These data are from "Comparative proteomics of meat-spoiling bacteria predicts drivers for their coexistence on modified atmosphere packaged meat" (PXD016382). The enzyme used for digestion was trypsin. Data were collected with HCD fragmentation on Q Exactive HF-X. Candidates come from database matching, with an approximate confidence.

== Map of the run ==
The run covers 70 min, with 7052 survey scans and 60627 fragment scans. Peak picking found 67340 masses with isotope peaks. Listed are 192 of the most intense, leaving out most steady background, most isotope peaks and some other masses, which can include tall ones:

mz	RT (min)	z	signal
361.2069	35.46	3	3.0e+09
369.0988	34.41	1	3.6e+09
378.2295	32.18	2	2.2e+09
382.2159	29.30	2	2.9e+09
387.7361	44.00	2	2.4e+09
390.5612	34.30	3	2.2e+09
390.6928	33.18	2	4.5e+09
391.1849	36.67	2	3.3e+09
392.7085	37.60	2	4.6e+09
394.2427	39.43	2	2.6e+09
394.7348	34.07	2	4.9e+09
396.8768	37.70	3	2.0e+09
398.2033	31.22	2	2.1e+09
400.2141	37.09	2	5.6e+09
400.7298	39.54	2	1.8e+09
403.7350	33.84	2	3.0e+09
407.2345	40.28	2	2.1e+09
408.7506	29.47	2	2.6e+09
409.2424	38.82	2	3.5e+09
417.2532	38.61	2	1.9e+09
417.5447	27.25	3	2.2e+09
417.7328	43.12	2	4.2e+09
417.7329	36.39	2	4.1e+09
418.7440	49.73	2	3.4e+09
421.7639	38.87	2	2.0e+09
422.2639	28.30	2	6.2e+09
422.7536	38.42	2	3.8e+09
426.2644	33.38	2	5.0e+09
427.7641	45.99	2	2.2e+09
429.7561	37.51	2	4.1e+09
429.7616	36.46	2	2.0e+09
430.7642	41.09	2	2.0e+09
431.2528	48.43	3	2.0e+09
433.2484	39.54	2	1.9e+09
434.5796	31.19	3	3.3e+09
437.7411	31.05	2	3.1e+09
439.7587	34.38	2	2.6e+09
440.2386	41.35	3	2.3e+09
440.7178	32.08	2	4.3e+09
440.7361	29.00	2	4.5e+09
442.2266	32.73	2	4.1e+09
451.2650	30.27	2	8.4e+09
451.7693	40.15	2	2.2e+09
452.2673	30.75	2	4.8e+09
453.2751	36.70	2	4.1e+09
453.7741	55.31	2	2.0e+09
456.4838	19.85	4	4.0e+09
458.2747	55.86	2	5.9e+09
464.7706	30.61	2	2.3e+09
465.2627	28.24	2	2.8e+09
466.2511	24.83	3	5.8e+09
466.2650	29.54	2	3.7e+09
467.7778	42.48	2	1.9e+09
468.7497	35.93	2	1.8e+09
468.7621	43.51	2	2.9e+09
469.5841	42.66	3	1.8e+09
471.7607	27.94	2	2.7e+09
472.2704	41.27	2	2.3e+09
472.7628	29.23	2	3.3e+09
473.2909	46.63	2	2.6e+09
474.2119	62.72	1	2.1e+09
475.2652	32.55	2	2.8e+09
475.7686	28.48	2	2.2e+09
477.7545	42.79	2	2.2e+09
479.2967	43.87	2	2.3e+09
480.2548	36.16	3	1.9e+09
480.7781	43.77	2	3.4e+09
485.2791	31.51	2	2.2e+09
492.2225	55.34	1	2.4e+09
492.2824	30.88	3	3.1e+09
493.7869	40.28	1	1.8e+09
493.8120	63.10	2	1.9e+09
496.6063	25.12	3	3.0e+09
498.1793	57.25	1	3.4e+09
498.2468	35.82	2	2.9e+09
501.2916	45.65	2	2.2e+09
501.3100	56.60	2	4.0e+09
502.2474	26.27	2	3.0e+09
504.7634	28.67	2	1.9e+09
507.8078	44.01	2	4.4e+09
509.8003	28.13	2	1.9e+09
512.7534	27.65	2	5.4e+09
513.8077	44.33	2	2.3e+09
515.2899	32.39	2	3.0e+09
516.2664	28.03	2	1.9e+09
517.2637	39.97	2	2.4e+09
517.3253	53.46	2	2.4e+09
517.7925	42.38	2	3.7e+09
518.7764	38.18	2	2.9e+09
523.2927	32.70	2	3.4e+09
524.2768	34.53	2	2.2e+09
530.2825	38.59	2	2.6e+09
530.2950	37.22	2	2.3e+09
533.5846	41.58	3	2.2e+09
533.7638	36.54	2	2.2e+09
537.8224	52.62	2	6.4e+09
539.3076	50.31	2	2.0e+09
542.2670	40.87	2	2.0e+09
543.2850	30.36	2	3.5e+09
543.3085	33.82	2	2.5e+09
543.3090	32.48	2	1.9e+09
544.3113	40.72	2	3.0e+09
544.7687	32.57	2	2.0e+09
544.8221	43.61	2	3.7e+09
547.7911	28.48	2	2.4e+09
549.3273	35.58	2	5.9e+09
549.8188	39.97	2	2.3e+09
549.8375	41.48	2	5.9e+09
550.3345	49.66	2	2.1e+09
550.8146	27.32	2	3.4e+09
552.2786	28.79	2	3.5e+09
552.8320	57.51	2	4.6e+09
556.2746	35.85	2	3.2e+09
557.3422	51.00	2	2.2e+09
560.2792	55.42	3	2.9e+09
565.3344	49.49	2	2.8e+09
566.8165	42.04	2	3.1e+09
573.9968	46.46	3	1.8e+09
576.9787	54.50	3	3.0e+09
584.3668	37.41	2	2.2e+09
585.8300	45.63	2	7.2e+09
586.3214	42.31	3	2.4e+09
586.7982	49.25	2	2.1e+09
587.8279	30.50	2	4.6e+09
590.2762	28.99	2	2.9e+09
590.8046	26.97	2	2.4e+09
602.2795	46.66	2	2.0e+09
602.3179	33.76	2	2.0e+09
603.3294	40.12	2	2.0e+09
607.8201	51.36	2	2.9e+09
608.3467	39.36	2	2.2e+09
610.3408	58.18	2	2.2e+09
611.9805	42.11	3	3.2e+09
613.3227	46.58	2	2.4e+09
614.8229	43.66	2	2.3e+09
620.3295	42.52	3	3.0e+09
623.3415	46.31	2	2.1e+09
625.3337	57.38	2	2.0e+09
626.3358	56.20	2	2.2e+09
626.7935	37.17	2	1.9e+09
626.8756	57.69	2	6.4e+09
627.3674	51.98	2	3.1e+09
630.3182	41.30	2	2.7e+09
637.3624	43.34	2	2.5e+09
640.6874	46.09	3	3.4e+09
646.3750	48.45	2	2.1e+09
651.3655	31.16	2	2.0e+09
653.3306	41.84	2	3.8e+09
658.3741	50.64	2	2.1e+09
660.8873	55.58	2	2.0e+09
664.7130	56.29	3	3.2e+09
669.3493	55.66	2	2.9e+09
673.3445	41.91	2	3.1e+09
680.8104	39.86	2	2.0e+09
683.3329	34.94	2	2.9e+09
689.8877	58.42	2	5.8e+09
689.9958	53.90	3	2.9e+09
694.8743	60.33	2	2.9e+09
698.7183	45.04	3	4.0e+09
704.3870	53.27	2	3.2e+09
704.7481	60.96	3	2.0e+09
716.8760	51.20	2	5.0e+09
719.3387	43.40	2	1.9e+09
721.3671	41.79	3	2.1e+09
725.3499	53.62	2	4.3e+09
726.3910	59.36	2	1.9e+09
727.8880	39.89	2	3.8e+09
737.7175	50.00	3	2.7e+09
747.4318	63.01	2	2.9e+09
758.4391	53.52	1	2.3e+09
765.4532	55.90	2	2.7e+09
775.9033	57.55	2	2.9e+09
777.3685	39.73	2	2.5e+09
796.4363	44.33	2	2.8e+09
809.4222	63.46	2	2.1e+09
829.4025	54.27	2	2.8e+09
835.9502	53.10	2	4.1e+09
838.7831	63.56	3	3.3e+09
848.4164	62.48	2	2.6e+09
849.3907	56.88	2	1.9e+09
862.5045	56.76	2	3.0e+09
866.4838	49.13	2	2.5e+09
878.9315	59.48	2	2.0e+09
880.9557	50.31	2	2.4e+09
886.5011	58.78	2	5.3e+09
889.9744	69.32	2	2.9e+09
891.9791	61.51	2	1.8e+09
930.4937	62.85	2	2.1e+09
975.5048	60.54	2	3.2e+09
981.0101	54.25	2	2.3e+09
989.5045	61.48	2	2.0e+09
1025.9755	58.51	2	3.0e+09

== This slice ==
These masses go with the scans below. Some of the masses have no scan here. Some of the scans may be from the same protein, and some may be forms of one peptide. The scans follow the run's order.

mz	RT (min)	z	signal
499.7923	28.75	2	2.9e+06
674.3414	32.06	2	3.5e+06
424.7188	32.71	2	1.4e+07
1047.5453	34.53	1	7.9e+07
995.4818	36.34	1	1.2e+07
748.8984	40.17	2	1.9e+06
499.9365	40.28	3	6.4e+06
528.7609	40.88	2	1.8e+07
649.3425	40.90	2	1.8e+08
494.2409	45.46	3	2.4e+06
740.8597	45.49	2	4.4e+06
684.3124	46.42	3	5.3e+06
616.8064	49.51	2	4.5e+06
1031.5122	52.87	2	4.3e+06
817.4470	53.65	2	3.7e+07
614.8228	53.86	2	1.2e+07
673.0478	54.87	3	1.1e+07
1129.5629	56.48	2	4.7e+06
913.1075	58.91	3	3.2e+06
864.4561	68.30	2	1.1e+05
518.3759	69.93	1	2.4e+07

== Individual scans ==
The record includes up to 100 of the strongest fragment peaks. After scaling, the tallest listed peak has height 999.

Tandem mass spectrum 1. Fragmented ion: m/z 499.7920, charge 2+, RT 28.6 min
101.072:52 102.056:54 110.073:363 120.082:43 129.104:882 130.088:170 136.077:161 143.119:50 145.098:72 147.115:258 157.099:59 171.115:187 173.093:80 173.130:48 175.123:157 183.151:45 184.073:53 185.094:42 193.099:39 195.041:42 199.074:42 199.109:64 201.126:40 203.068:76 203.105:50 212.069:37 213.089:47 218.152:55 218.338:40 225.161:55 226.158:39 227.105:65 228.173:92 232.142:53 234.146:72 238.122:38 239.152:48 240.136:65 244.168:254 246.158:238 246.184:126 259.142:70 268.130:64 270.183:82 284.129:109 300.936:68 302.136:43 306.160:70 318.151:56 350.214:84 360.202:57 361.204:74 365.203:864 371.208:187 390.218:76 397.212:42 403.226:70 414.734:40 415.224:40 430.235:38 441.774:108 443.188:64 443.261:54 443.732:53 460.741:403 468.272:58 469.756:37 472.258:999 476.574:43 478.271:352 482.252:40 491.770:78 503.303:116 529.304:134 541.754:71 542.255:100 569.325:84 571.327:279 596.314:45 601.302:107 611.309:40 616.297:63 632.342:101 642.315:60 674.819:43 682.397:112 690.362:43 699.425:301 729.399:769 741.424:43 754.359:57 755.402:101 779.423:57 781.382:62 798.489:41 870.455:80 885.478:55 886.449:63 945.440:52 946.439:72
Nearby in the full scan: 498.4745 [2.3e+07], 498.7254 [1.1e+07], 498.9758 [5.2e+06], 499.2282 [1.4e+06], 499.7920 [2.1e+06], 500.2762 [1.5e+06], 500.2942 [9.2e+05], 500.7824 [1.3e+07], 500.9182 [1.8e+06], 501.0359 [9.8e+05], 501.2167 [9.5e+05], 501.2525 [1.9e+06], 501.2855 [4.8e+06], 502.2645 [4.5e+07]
Ions assigned:
147.115  y1
503.303  y4
632.342  y5
729.399  y6
365.203  y6^2+
414.734  y7^2+
885.478  y8
171.115  b2
270.183  b3
129.104  y1-H2O
130.088  y1-NH3
478.271  b5-H2O
143.119  a2
397.212  internal VPEA
102.056  E immonium
Candidates:
1) LGVPEAERK: 0.85
Protein: Iron-sulfur cluster assembly protein SufB (C122C_1620, A0ABM9V7A9)

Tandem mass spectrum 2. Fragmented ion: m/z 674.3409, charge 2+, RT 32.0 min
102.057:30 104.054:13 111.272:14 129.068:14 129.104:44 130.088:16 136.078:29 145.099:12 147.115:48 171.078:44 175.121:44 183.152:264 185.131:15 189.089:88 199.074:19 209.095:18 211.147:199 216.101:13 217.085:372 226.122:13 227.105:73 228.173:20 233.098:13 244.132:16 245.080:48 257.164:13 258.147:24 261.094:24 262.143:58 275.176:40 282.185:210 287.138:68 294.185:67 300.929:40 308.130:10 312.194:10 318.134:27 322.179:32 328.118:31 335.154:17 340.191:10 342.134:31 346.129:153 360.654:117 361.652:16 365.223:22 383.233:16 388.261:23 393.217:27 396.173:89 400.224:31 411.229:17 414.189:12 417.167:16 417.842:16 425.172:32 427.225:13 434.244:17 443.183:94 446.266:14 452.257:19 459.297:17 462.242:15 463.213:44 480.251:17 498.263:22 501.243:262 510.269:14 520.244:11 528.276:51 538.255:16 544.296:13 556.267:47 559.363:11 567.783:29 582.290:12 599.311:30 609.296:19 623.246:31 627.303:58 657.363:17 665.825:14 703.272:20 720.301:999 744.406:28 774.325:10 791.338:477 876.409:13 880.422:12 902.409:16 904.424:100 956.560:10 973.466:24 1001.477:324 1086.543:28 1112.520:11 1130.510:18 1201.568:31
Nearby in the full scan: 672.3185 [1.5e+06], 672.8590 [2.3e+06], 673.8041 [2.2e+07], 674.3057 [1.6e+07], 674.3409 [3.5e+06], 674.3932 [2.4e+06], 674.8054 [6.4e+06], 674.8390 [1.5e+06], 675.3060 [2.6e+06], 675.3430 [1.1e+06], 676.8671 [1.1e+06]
Ions assigned:
147.115  y1
262.143  y2
446.266  y4
544.296  y9^2+
261.094  b2
902.409  b7
1086.543  b9
1201.568  b10
129.104  y1-H2O
130.088  y1-NH3
244.132  y2-H2O
627.303  b5-H2O
233.098  a2
665.825  p-NH3^2+
102.057  E immonium
104.054  M immonium
Candidates:
1) MEIDRQEAIDK: 0.45
Protein: Iron-sulfur cluster assembly protein SufB (C122C_1620, A0ABM9V7A9), if the peptide is right

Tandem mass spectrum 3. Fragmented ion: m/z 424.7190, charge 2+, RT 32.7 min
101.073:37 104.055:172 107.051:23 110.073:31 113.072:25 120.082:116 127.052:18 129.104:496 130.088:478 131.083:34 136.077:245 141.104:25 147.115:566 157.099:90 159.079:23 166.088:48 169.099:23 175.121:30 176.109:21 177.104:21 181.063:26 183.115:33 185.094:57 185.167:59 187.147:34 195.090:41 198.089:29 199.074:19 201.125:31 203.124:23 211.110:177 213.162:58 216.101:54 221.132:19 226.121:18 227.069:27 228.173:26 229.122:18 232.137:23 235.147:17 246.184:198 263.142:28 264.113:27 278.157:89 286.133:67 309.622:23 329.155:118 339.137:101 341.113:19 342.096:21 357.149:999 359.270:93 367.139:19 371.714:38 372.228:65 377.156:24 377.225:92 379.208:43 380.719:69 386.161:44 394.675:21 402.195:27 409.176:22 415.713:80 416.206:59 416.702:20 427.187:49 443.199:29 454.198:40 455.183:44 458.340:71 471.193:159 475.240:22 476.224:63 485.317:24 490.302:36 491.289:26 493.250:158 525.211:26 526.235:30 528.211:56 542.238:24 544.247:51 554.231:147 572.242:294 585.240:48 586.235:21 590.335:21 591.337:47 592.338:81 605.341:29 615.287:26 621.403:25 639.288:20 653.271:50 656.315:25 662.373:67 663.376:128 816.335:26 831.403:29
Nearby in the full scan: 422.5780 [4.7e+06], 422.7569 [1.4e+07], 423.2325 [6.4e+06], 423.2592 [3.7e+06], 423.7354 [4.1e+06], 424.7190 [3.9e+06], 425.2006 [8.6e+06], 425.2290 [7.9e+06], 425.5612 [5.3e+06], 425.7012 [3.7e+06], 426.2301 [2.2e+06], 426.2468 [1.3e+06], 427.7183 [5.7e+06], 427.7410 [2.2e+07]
Ions assigned:
147.115  y1
246.184  y2
377.225  y3
605.341  y5
129.104  y1-H2O
130.088  y1-NH3
228.173  y2-H2O
227.069  b2-NH3
341.113  b3-H2O
342.096  b3-NH3
454.198  b4-H2O
455.183  b4-NH3
585.240  b5-H2O
101.073  a1
216.101  a2
415.713  p-H2O^2+
416.206  p-NH3^2+
104.055  M immonium
Candidates:
1) QDDIMVK: 0.99
Protein: S1 RNA-binding domain-containing protein (KII88_01560, A0AB35FY29)

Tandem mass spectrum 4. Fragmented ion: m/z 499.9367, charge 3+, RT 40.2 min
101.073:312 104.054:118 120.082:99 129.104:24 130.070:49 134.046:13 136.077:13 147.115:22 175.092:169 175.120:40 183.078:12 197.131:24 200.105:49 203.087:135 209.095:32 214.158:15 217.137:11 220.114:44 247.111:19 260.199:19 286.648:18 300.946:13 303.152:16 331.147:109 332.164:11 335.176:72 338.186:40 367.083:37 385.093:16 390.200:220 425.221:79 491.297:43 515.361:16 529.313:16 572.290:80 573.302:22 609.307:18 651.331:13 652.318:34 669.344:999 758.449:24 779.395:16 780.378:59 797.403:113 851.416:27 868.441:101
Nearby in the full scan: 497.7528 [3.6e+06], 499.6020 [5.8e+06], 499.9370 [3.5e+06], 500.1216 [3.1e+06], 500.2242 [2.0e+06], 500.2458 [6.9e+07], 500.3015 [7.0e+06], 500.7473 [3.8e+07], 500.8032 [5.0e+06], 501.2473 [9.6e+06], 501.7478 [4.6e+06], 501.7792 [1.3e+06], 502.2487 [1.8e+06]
Ions assigned:
147.115  y1
573.302  y5
529.313  y10^2+
120.082  F immonium
136.077  Y immonium
Candidates:
1) EYFGSLVKPTNNK selected as M+1: 0.40
2) LSVFSTSTADQTIK: 0.10
Protein: Iron-sulfur cluster assembly protein SufB (C122C_1620, A0ABM9V7A9), if the peptide is right

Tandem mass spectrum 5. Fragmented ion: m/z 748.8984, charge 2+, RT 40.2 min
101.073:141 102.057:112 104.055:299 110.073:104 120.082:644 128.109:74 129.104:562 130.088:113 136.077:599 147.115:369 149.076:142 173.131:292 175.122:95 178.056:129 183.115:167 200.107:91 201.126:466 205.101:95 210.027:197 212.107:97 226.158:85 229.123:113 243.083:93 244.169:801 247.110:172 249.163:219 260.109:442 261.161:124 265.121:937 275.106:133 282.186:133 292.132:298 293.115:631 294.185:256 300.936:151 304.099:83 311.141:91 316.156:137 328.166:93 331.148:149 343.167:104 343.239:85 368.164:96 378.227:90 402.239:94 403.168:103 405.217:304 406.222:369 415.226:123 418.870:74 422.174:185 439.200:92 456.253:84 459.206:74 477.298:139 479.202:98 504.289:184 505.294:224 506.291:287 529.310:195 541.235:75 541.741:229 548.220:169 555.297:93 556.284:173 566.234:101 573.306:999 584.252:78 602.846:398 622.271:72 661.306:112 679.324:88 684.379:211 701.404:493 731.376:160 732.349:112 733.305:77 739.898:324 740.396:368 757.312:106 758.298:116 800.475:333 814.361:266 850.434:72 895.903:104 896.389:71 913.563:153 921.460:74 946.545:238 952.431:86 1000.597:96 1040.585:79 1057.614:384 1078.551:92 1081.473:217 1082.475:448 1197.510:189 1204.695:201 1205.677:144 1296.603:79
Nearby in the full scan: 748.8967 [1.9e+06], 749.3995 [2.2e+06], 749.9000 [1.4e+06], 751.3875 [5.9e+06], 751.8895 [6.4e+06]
Ions assigned:
147.115  y1
261.161  y2
573.306  y5
701.404  y6
800.475  y7
913.563  y8
1000.597  y9
1057.614  y10
529.310  y10^2+
1204.695  y11
602.846  y11^2+
684.379  y12^2+
293.115  b2
129.104  y1-H2O
130.088  y1-NH3
555.297  y5-H2O
556.284  y5-NH3
1040.585  y10-NH3
275.106  b2-H2O
422.174  b3-H2O
479.202  b4-H2O
566.234  b5-H2O
679.324  b6-H2O
102.057  a1
265.121  a2
739.898  p-H2O^2+
292.132  internal FGS
368.164  internal YFG
405.217  internal FGSL
120.082  F immonium
136.077  Y immonium
740.396  p-H2O^2+ 13C
Candidates:
1) EYFGSLVKPTNNK: 0.99
Protein: Iron-sulfur cluster assembly protein SufB (C122C_1620, A0ABM9V7A9)

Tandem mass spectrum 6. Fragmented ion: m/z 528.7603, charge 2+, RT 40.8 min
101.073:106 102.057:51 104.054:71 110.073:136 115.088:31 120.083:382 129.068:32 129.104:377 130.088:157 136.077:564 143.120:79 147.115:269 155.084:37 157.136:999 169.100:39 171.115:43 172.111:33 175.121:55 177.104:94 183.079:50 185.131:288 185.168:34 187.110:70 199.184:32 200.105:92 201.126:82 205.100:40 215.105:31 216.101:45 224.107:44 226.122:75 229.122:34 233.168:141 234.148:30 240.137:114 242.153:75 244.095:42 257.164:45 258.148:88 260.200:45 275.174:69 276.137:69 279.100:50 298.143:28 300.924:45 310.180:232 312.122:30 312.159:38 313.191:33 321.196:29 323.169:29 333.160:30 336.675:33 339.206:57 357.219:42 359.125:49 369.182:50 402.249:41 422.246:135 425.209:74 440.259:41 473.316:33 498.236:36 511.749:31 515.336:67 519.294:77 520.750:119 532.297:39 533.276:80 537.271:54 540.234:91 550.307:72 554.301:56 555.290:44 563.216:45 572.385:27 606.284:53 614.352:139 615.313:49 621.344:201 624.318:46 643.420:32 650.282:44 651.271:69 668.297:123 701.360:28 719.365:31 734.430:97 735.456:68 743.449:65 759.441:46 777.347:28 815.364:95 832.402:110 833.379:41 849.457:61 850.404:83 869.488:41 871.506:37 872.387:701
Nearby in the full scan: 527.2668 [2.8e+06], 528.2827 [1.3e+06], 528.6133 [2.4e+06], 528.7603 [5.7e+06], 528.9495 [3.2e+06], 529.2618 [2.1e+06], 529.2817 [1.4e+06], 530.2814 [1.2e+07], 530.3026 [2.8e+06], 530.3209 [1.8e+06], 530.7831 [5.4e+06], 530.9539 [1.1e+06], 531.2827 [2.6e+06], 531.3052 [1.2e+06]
Ions assigned:
147.115  y1
310.180  y2
425.209  y3
540.234  y4
668.297  y5
815.364  y6
872.387  y7
185.131  b2
242.153  b3
129.104  y1-H2O
130.088  y1-NH3
650.282  y5-H2O
651.271  y5-NH3
157.136  a2
143.120  internal LG-CO
171.115  internal LG
177.104  internal GF-CO
205.100  internal GF
216.101  internal QD-CO
244.095  internal QD
276.137  internal FQ
279.100  internal DY
333.160  internal GFQ
359.125  internal QDD
101.073  Q immonium
120.083  F immonium
136.077  Y immonium
Candidates:
1) ALGFQDDYK: 0.99
Protein: Iron-sulfur cluster assembly protein SufB (C122C_1620, A0ABM9V7A9)
Apparently also in the isolation window: EKVTNYDLAQFQK, 3+, precursor 528.61. Ions: b2 258.148, y2 275.174, b3 357.219, y3 422.246, y4 550.307, y5 621.344, y6 734.430, y7 849.457, b7 850.404

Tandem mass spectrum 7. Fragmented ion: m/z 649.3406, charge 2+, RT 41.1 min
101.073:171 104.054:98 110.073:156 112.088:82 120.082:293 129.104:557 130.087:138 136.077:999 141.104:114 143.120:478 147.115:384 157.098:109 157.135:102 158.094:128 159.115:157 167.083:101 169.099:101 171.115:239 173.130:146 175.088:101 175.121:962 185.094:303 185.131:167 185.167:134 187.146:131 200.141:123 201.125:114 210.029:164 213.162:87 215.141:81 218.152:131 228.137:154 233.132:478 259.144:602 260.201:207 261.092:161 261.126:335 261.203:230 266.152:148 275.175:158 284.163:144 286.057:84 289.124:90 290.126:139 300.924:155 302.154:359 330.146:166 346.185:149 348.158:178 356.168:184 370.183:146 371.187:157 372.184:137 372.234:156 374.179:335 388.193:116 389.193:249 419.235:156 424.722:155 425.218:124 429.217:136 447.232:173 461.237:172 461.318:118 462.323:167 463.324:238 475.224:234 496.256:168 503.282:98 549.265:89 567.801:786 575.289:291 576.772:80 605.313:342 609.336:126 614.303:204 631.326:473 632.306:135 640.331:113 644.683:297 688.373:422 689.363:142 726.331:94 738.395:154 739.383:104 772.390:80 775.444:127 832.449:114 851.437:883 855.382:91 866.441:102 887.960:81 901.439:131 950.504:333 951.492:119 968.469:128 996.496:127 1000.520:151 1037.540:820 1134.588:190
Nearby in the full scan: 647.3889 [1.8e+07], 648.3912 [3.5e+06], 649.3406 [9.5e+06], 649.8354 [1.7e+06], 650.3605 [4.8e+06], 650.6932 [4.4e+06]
Ions assigned:
147.115  y1
218.152  y2
275.175  y3
461.237  y5
575.289  y6
688.373  y7
851.437  y8
950.504  y9
1037.540  y10
1134.588  y11
567.801  y11^2+
261.126  b2
348.158  b3
447.232  b4
129.104  y1-H2O
130.087  y1-NH3
200.141  y2-H2O
201.125  y2-NH3
330.146  b3-H2O
429.217  b4-H2O
233.132  a2
419.235  a4
640.331  p-H2O^2+
266.152  internal PSV-H2O
284.163  internal PSV
136.077  Y immonium
Candidates:
1) YPSVYLNGEGAK: 0.90
Protein: Iron-sulfur cluster assembly protein SufB (C122C_1620, A0ABM9V7A9)

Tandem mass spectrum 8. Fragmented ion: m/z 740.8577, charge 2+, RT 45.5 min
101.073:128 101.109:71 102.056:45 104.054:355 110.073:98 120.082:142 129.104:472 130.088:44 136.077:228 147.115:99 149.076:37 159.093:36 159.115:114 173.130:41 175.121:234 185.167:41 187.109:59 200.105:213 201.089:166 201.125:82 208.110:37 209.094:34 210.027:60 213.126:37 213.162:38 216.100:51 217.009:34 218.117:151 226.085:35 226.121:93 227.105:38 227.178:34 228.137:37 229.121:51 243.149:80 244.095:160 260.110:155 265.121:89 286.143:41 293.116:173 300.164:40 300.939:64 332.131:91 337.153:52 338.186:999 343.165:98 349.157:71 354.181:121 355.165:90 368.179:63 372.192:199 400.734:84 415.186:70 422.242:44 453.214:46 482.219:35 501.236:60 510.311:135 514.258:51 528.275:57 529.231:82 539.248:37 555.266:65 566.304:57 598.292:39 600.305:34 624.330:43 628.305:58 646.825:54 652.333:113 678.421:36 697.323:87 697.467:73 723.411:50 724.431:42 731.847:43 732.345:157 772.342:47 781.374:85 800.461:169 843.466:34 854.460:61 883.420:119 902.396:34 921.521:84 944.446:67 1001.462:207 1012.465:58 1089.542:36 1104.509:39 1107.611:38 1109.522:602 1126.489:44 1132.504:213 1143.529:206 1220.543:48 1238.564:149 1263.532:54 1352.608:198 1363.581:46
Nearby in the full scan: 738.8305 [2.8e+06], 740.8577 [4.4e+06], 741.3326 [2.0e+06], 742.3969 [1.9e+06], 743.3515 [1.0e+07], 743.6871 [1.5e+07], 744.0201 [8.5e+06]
Ions assigned:
175.121  y1
338.186  y2
453.214  y3
566.304  y4
883.420  y6
1012.465  y7
1109.522  y8
555.266  y8^2+
1238.564  y9
1352.608  y10
243.149  b2
372.192  b3
598.292  b5
1143.529  b9
1220.543  y9-H2O
226.121  b2-NH3
354.181  b3-H2O
355.165  b3-NH3
101.109  a1
731.847  p-H2O^2+
732.345  p-NH3^2+
201.125  internal LD-CO
209.094  internal EP-H2O
216.100  internal NE-CO
226.085  internal NE-H2O
227.105  internal EP
229.121  internal LD
244.095  internal NE
772.342  internal PEWMLD
102.056  E immonium
104.054  M immonium
136.077  Y immonium
159.093  W immonium
Candidates:
1) KNEPEWMLDYR: 0.99
Protein: Iron-sulfur cluster assembly protein SufB (C122C_1620, A0ABM9V7A9) (or a close relative)

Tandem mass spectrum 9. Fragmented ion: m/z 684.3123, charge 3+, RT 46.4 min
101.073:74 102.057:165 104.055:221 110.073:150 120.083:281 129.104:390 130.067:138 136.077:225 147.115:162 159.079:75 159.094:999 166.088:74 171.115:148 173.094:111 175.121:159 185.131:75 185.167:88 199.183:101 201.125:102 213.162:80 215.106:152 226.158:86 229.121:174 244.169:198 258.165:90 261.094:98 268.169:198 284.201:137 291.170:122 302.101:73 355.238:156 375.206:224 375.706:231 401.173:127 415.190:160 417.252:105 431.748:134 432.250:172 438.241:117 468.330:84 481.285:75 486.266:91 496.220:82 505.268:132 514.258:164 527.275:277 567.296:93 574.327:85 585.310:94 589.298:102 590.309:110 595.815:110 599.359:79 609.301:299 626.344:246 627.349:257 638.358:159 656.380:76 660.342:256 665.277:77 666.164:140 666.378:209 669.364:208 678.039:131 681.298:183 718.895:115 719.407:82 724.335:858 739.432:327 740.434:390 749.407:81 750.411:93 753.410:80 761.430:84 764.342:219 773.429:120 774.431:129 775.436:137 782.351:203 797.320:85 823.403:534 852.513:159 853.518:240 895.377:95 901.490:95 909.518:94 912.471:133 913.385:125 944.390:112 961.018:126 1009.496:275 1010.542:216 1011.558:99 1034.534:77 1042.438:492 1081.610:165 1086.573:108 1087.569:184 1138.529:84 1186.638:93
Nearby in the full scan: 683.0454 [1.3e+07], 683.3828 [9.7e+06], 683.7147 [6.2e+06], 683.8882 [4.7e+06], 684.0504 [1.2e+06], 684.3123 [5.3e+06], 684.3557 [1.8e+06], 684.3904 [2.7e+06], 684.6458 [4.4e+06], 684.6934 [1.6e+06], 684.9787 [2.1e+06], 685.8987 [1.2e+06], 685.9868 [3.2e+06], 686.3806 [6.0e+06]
Ions assigned:
147.115  y1
291.170  y3
438.241  y4
609.301  y6
724.335  y7
823.403  y8
1138.529  y10
159.079  b2
496.220  b5
681.298  b7
782.351  b8
913.385  b9
1042.438  b10
129.104  y1-H2O
764.342  b8-H2O
895.377  b9-H2O
944.390  b18-NH3^2+
102.057  E immonium
104.055  M immonium
110.073  H immonium
120.083  F immonium
159.094  W immonium
Candidates:
1) ASAHENATMEWVDGNFGSK: 0.99
Protein: Iron-sulfur cluster assembly protein SufB (C122C_1620, A0ABM9V7A9)
Apparently also in the isolation window: KPDLSAHLVGQQIAGDLER, 3+, precursor 683.05. Ions: y1 175.121, b2 226.158, y3 417.252, y5 589.298, y6 660.342, b7 749.407, y7 773.429, y10 1086.573

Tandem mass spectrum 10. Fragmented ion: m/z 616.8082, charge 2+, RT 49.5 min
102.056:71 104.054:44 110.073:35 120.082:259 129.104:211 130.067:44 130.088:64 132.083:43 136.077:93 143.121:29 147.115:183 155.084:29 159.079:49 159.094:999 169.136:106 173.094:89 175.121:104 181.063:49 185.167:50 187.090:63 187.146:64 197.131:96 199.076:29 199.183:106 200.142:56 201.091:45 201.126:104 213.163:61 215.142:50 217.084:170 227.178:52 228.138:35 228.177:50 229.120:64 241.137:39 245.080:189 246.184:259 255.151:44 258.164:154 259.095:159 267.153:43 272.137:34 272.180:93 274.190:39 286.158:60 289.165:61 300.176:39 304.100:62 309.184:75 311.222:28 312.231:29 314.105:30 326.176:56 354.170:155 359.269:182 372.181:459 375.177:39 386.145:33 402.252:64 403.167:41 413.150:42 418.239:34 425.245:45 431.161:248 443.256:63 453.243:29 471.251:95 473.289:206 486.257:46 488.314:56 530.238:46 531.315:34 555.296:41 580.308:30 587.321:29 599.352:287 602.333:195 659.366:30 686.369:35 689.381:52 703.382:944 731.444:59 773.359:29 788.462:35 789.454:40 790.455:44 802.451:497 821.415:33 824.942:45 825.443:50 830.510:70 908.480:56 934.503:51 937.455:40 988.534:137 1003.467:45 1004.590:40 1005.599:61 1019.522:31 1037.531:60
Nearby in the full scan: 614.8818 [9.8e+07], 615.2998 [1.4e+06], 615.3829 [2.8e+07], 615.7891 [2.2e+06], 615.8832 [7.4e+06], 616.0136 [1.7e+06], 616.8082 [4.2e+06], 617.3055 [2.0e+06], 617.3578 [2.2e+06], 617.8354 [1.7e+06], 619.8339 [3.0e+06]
Ions assigned:
175.121  y1
289.165  y2
402.252  y3
473.289  y4
602.333  y5
703.382  y6
802.451  y7
988.534  y8
245.080  b2
431.161  b3
272.137  y2-NH3
486.257  y8-NH3^2+
413.150  b3-H2O
217.084  a2
403.167  a3
102.056  E immonium
159.094  W immonium
Candidates:
1) DEWVTEALNR: 0.99
Protein: S1 RNA-binding domain-containing protein (KII88_01560, A0AB35FY29)

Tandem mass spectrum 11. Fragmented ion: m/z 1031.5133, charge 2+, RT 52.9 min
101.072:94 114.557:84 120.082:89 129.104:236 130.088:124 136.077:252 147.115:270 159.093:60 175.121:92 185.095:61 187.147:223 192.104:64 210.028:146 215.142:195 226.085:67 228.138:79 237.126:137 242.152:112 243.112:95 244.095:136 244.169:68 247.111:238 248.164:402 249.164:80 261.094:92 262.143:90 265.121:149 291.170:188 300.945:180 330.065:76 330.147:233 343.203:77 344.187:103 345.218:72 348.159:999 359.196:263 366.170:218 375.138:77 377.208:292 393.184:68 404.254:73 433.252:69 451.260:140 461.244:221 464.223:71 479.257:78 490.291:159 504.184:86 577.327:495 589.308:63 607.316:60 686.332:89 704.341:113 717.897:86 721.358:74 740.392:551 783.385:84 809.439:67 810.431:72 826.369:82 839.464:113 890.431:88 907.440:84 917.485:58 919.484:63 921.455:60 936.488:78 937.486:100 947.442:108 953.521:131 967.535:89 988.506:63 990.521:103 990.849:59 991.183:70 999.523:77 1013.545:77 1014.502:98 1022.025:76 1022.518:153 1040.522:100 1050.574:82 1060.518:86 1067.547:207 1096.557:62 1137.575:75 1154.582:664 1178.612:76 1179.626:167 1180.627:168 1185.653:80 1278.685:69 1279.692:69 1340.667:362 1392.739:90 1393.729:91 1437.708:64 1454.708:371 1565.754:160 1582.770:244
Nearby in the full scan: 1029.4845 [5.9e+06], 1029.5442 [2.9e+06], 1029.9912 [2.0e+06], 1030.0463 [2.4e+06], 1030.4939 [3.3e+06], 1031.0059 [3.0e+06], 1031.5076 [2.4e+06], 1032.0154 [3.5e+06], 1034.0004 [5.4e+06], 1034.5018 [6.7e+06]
Ions assigned:
147.115  y1
248.164  y2
377.208  y3
490.291  y4
577.327  y5
740.392  y6
839.464  y7
1067.547  y9
1154.582  y10
1340.667  y11
1454.708  y12
1582.770  y13
265.121  b2
366.170  b3
479.257  b4
607.316  b5
721.358  b6
907.440  b7
129.104  y1-H2O
130.088  y1-NH3
359.196  y3-H2O
936.488  y8-NH3
1565.754  y13-NH3
247.111  b2-H2O
348.159  b3-H2O
461.244  b4-H2O
589.308  b5-H2O
704.341  b6-NH3
237.126  a2
451.260  a4
187.147  internal TI-CO
215.142  internal TI
242.152  internal IQ
243.112  internal QN
343.203  internal TIQ
344.187  internal LET
464.223  internal NVYS
101.072  Q immonium
136.077  Y immonium
159.093  W immonium
937.486  y8-NH3 13C
Candidates:
1) YTTIQNWSNNVYSLETK selected as M+1: 0.99
Protein: Iron-sulfur cluster assembly protein SufB (C122C_1620, A0ABM9V7A9)

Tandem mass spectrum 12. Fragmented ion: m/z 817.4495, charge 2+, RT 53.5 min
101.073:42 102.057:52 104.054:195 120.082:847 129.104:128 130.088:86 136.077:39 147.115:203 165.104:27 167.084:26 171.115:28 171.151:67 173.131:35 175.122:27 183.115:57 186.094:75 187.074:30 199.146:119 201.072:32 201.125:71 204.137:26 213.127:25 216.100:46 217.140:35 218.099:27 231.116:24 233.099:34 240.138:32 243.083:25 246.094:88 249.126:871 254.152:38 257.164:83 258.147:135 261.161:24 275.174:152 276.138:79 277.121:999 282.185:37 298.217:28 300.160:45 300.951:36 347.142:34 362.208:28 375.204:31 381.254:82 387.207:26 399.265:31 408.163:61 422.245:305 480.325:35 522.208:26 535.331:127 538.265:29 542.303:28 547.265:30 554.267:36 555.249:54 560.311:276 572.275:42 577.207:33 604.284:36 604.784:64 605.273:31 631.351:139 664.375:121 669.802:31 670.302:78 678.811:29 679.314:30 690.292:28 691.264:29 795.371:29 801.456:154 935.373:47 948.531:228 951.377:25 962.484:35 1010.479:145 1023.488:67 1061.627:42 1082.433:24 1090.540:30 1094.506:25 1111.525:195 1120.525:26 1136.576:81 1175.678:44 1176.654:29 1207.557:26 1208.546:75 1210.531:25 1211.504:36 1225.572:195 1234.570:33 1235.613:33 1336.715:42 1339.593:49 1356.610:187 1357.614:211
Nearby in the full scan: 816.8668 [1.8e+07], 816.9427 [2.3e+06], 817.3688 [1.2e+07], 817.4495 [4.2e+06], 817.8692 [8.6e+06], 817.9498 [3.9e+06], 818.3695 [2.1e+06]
Ions assigned:
147.115  y1
261.161  y2
375.204  y3
538.265  y4
795.371  y6
1023.488  y8
1136.576  y9
199.146  b2
298.217  b3
399.265  b4
129.104  y1-H2O
130.088  y1-NH3
381.254  b4-H2O
480.325  b5-H2O
171.151  a2
101.073  Q immonium
102.057  E immonium
136.077  Y immonium
Candidates:
1) VVVTVLDIEQYNNK: 0.90
Protein: S1 RNA-binding domain-containing protein (KII88_01560, A0AB35FY29)
Apparently also in the isolation window: LSAGENIFGLAPTGTGK, 2+, precursor 816.93. Ions: b2 201.125, y2 204.137, y4 362.208, y6 560.311, b6 572.275, y7 631.351, y9 801.456, y10 948.531

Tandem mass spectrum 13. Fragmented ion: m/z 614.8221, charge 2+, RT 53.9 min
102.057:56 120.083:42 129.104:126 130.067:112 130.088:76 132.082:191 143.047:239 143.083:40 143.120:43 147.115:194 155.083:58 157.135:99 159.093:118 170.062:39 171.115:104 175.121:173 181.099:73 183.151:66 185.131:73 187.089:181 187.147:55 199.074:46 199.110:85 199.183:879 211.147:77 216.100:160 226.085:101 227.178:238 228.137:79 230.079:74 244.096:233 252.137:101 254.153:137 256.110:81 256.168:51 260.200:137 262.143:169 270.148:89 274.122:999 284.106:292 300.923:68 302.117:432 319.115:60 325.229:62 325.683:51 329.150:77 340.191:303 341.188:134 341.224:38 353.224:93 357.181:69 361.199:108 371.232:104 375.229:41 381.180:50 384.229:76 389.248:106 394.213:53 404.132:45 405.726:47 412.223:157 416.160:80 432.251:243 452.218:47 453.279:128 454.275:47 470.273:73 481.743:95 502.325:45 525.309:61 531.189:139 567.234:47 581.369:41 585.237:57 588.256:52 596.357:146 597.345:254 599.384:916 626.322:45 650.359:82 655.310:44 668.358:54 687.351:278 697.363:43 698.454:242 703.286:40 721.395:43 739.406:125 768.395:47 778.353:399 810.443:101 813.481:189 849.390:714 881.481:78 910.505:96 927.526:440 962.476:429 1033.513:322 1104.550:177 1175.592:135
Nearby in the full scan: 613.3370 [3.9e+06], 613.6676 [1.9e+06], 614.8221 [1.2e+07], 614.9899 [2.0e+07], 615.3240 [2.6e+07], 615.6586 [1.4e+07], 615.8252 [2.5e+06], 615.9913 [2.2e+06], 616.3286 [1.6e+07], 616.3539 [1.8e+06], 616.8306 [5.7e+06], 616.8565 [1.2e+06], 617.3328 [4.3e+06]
Ions assigned:
147.115  y1
260.200  y2
389.248  y3
502.325  y4
599.384  y5
698.454  y6
813.481  y7
927.526  y8
302.117  b2
416.160  b3
531.189  b4
129.104  y1-H2O
130.088  y1-NH3
371.232  y3-H2O
581.369  y5-H2O
910.505  y8-NH3
284.106  b2-H2O
274.122  a2
329.150  internal NDV
340.191  internal PIE
453.279  internal PIEL
102.057  E immonium
159.093  W immonium
Candidates:
1) DWNDVPIELK: 0.99
Protein: Iron-sulfur cluster assembly protein SufB (C122C_1620, A0ABM9V7A9)

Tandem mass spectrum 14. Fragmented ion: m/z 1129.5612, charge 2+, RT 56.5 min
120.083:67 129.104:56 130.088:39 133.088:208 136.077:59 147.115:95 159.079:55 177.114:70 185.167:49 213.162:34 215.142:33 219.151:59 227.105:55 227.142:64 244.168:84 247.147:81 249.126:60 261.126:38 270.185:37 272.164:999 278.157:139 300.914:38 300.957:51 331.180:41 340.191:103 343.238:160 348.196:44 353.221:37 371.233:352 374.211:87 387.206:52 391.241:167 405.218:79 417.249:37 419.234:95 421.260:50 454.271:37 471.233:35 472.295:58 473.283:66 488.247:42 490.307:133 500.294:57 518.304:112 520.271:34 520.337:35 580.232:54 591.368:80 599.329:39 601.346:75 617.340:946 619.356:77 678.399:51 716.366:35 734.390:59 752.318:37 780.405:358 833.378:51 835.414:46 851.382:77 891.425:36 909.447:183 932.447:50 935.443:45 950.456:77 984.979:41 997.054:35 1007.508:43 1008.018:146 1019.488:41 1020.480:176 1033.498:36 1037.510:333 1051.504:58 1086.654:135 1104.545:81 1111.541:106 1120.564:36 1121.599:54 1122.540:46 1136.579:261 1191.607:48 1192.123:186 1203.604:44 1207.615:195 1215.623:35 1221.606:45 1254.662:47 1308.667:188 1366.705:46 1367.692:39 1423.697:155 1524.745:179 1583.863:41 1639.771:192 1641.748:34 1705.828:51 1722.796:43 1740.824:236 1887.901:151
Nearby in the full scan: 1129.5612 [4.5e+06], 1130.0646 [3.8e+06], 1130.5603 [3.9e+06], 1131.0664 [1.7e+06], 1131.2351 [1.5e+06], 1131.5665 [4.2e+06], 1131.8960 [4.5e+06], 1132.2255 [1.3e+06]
Ions assigned:
147.115  y1
278.157  y2
391.241  y3
617.340  y5
780.405  y6
909.447  y7
1037.510  y8
1136.579  y9
1207.615  y10
1308.667  y11
1423.697  y12
1524.745  y13
1639.771  y14
1740.824  y15
1887.901  y16
159.079  b2
272.164  b3
371.233  b4
518.304  b5
619.356  b6
734.390  b7
950.456  b9
1051.504  b10
1122.540  b11
1221.606  b12
129.104  y1-H2O
130.088  y1-NH3
261.126  y2-NH3
374.211  y3-NH3
599.329  y5-H2O
1019.488  y8-H2O
1020.480  y8-NH3
1722.796  y15-H2O
935.443  y16-H2O^2+
984.979  y17-H2O^2+
353.221  b4-H2O
500.294  b5-H2O
601.346  b6-H2O
716.366  b7-H2O
932.447  b9-H2O
1033.498  b10-H2O
1104.545  b11-H2O
1203.604  b12-H2O
244.168  a3
343.238  a4
490.307  a5
1120.564  p-H2O^2+
185.167  internal IV-CO
213.162  internal IV
219.151  internal VF-CO
227.105  internal PE
247.147  internal VF
249.126  internal FT
270.185  internal GIV
340.191  internal PEL
348.196  internal VFT
471.233  internal PELM
120.083  F immonium
136.077  Y immonium
Candidates:
1) TGIVFTDTDTAVQEYPELMK: 0.99
Protein: a variant or close relative of Iron-sulfur cluster assembly protein SufB (C122C_1620, A0ABM9V7A9)

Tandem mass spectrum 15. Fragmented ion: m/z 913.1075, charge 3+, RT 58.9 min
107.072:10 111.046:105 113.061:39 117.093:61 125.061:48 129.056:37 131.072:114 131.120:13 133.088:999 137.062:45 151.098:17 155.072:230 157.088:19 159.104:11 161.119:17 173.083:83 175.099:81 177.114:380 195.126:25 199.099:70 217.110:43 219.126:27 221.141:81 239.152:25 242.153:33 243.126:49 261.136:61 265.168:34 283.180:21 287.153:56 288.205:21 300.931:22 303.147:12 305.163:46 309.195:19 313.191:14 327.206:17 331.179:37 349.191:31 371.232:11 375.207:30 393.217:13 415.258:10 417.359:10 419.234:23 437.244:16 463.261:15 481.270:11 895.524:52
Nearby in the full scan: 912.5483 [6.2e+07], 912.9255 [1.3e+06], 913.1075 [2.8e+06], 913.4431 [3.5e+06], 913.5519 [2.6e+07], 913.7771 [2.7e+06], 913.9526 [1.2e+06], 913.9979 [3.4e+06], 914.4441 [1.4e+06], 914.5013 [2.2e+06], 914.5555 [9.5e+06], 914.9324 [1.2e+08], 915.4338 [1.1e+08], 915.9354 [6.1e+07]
Ions assigned:
288.205  y2
242.153  b2
313.191  b3
Candidates:
1) LQAYQTYLDMPMHSWGPDLSDIR: 0.60
Protein: Iron-sulfur cluster assembly protein SufB (C122C_1620, A0ABM9V7A9), if the peptide is right

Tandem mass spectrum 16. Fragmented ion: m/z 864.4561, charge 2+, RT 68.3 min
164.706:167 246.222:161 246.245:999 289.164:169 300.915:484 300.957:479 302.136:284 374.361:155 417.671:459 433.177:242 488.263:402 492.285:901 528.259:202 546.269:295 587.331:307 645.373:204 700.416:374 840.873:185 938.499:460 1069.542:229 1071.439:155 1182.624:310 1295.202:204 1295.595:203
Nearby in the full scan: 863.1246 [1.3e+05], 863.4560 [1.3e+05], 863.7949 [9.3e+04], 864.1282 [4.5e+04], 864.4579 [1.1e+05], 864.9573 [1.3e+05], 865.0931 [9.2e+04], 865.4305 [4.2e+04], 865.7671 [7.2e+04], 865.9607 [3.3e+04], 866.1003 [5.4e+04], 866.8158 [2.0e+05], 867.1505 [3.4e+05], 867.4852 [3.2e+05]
Ions assigned:
492.285  y4
938.499  y8
1069.542  y9
1182.624  y10
302.136  b3
433.177  b4
546.269  b5
Candidates:
1) ATEMIIMGFIEPFTK: 0.90
Protein: Iron-sulfur cluster assembly protein SufB (C122C_1620, A0ABM9V7A9)

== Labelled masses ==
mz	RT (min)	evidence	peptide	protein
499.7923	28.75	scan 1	LGVPEAERK	Iron-sulfur cluster assembly protein SufB (A0ABM9V7A9)
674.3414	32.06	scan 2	MEIDRQEAIDK (only a guess)	Iron-sulfur cluster assembly protein SufB (A0ABM9V7A9), if the peptide is right
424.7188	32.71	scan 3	QDDIMVK	S1 RNA-binding domain-containing protein (A0AB35FY29)
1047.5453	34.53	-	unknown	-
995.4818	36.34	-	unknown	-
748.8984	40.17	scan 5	EYFGSLVKPTNNK	Iron-sulfur cluster assembly protein SufB (A0ABM9V7A9)
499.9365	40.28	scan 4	EYFGSLVKPTNNK selected as M+1 (only a guess)	Iron-sulfur cluster assembly protein SufB (A0ABM9V7A9), if the peptide is right
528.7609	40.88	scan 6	ALGFQDDYK	Iron-sulfur cluster assembly protein SufB (A0ABM9V7A9)
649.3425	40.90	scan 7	YPSVYLNGEGAK	Iron-sulfur cluster assembly protein SufB (A0ABM9V7A9)
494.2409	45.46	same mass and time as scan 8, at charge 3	KNEPEWMLDYR	Iron-sulfur cluster assembly protein SufB (A0ABM9V7A9) (or a close relative)
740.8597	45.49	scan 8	KNEPEWMLDYR	Iron-sulfur cluster assembly protein SufB (A0ABM9V7A9) (or a close relative)
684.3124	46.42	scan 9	ASAHENATMEWVDGNFGSK	Iron-sulfur cluster assembly protein SufB (A0ABM9V7A9)
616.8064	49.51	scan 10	DEWVTEALNR	S1 RNA-binding domain-containing protein (A0AB35FY29)
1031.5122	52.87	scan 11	YTTIQNWSNNVYSLETK selected as M+1	Iron-sulfur cluster assembly protein SufB (A0ABM9V7A9)
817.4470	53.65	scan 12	VVVTVLDIEQYNNK	S1 RNA-binding domain-containing protein (A0AB35FY29)
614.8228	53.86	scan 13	DWNDVPIELK	Iron-sulfur cluster assembly protein SufB (A0ABM9V7A9)
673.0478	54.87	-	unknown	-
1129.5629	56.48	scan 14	TGIVFTDTDTAVQEYPELMK	a variant or close relative of Iron-sulfur cluster assembly protein SufB (A0ABM9V7A9)
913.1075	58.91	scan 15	LQAYQTYLDMPMHSWGPDLSDIR (uncertain)	Iron-sulfur cluster assembly protein SufB (A0ABM9V7A9), if the peptide is right
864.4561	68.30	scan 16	ATEMIIMGFIEPFTK	Iron-sulfur cluster assembly protein SufB (A0ABM9V7A9)
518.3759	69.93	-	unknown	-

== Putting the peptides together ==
- Scans 1, 5, 6, 7, 8, 9, 11, 13, 14 and 16: 10 peptides of Iron-sulfur cluster assembly protein SufB (C122C_1620, A0ABM9V7A9) or of its close relatives. Scans 2, 4 and 15 may belong here too.
- Scans 3, 10 and 12: 3 peptides of S1 RNA-binding domain-containing protein (KII88_01560, A0AB35FY29). These scans cover residues 56-69, 76-82 and 114-123 of its 126 residues.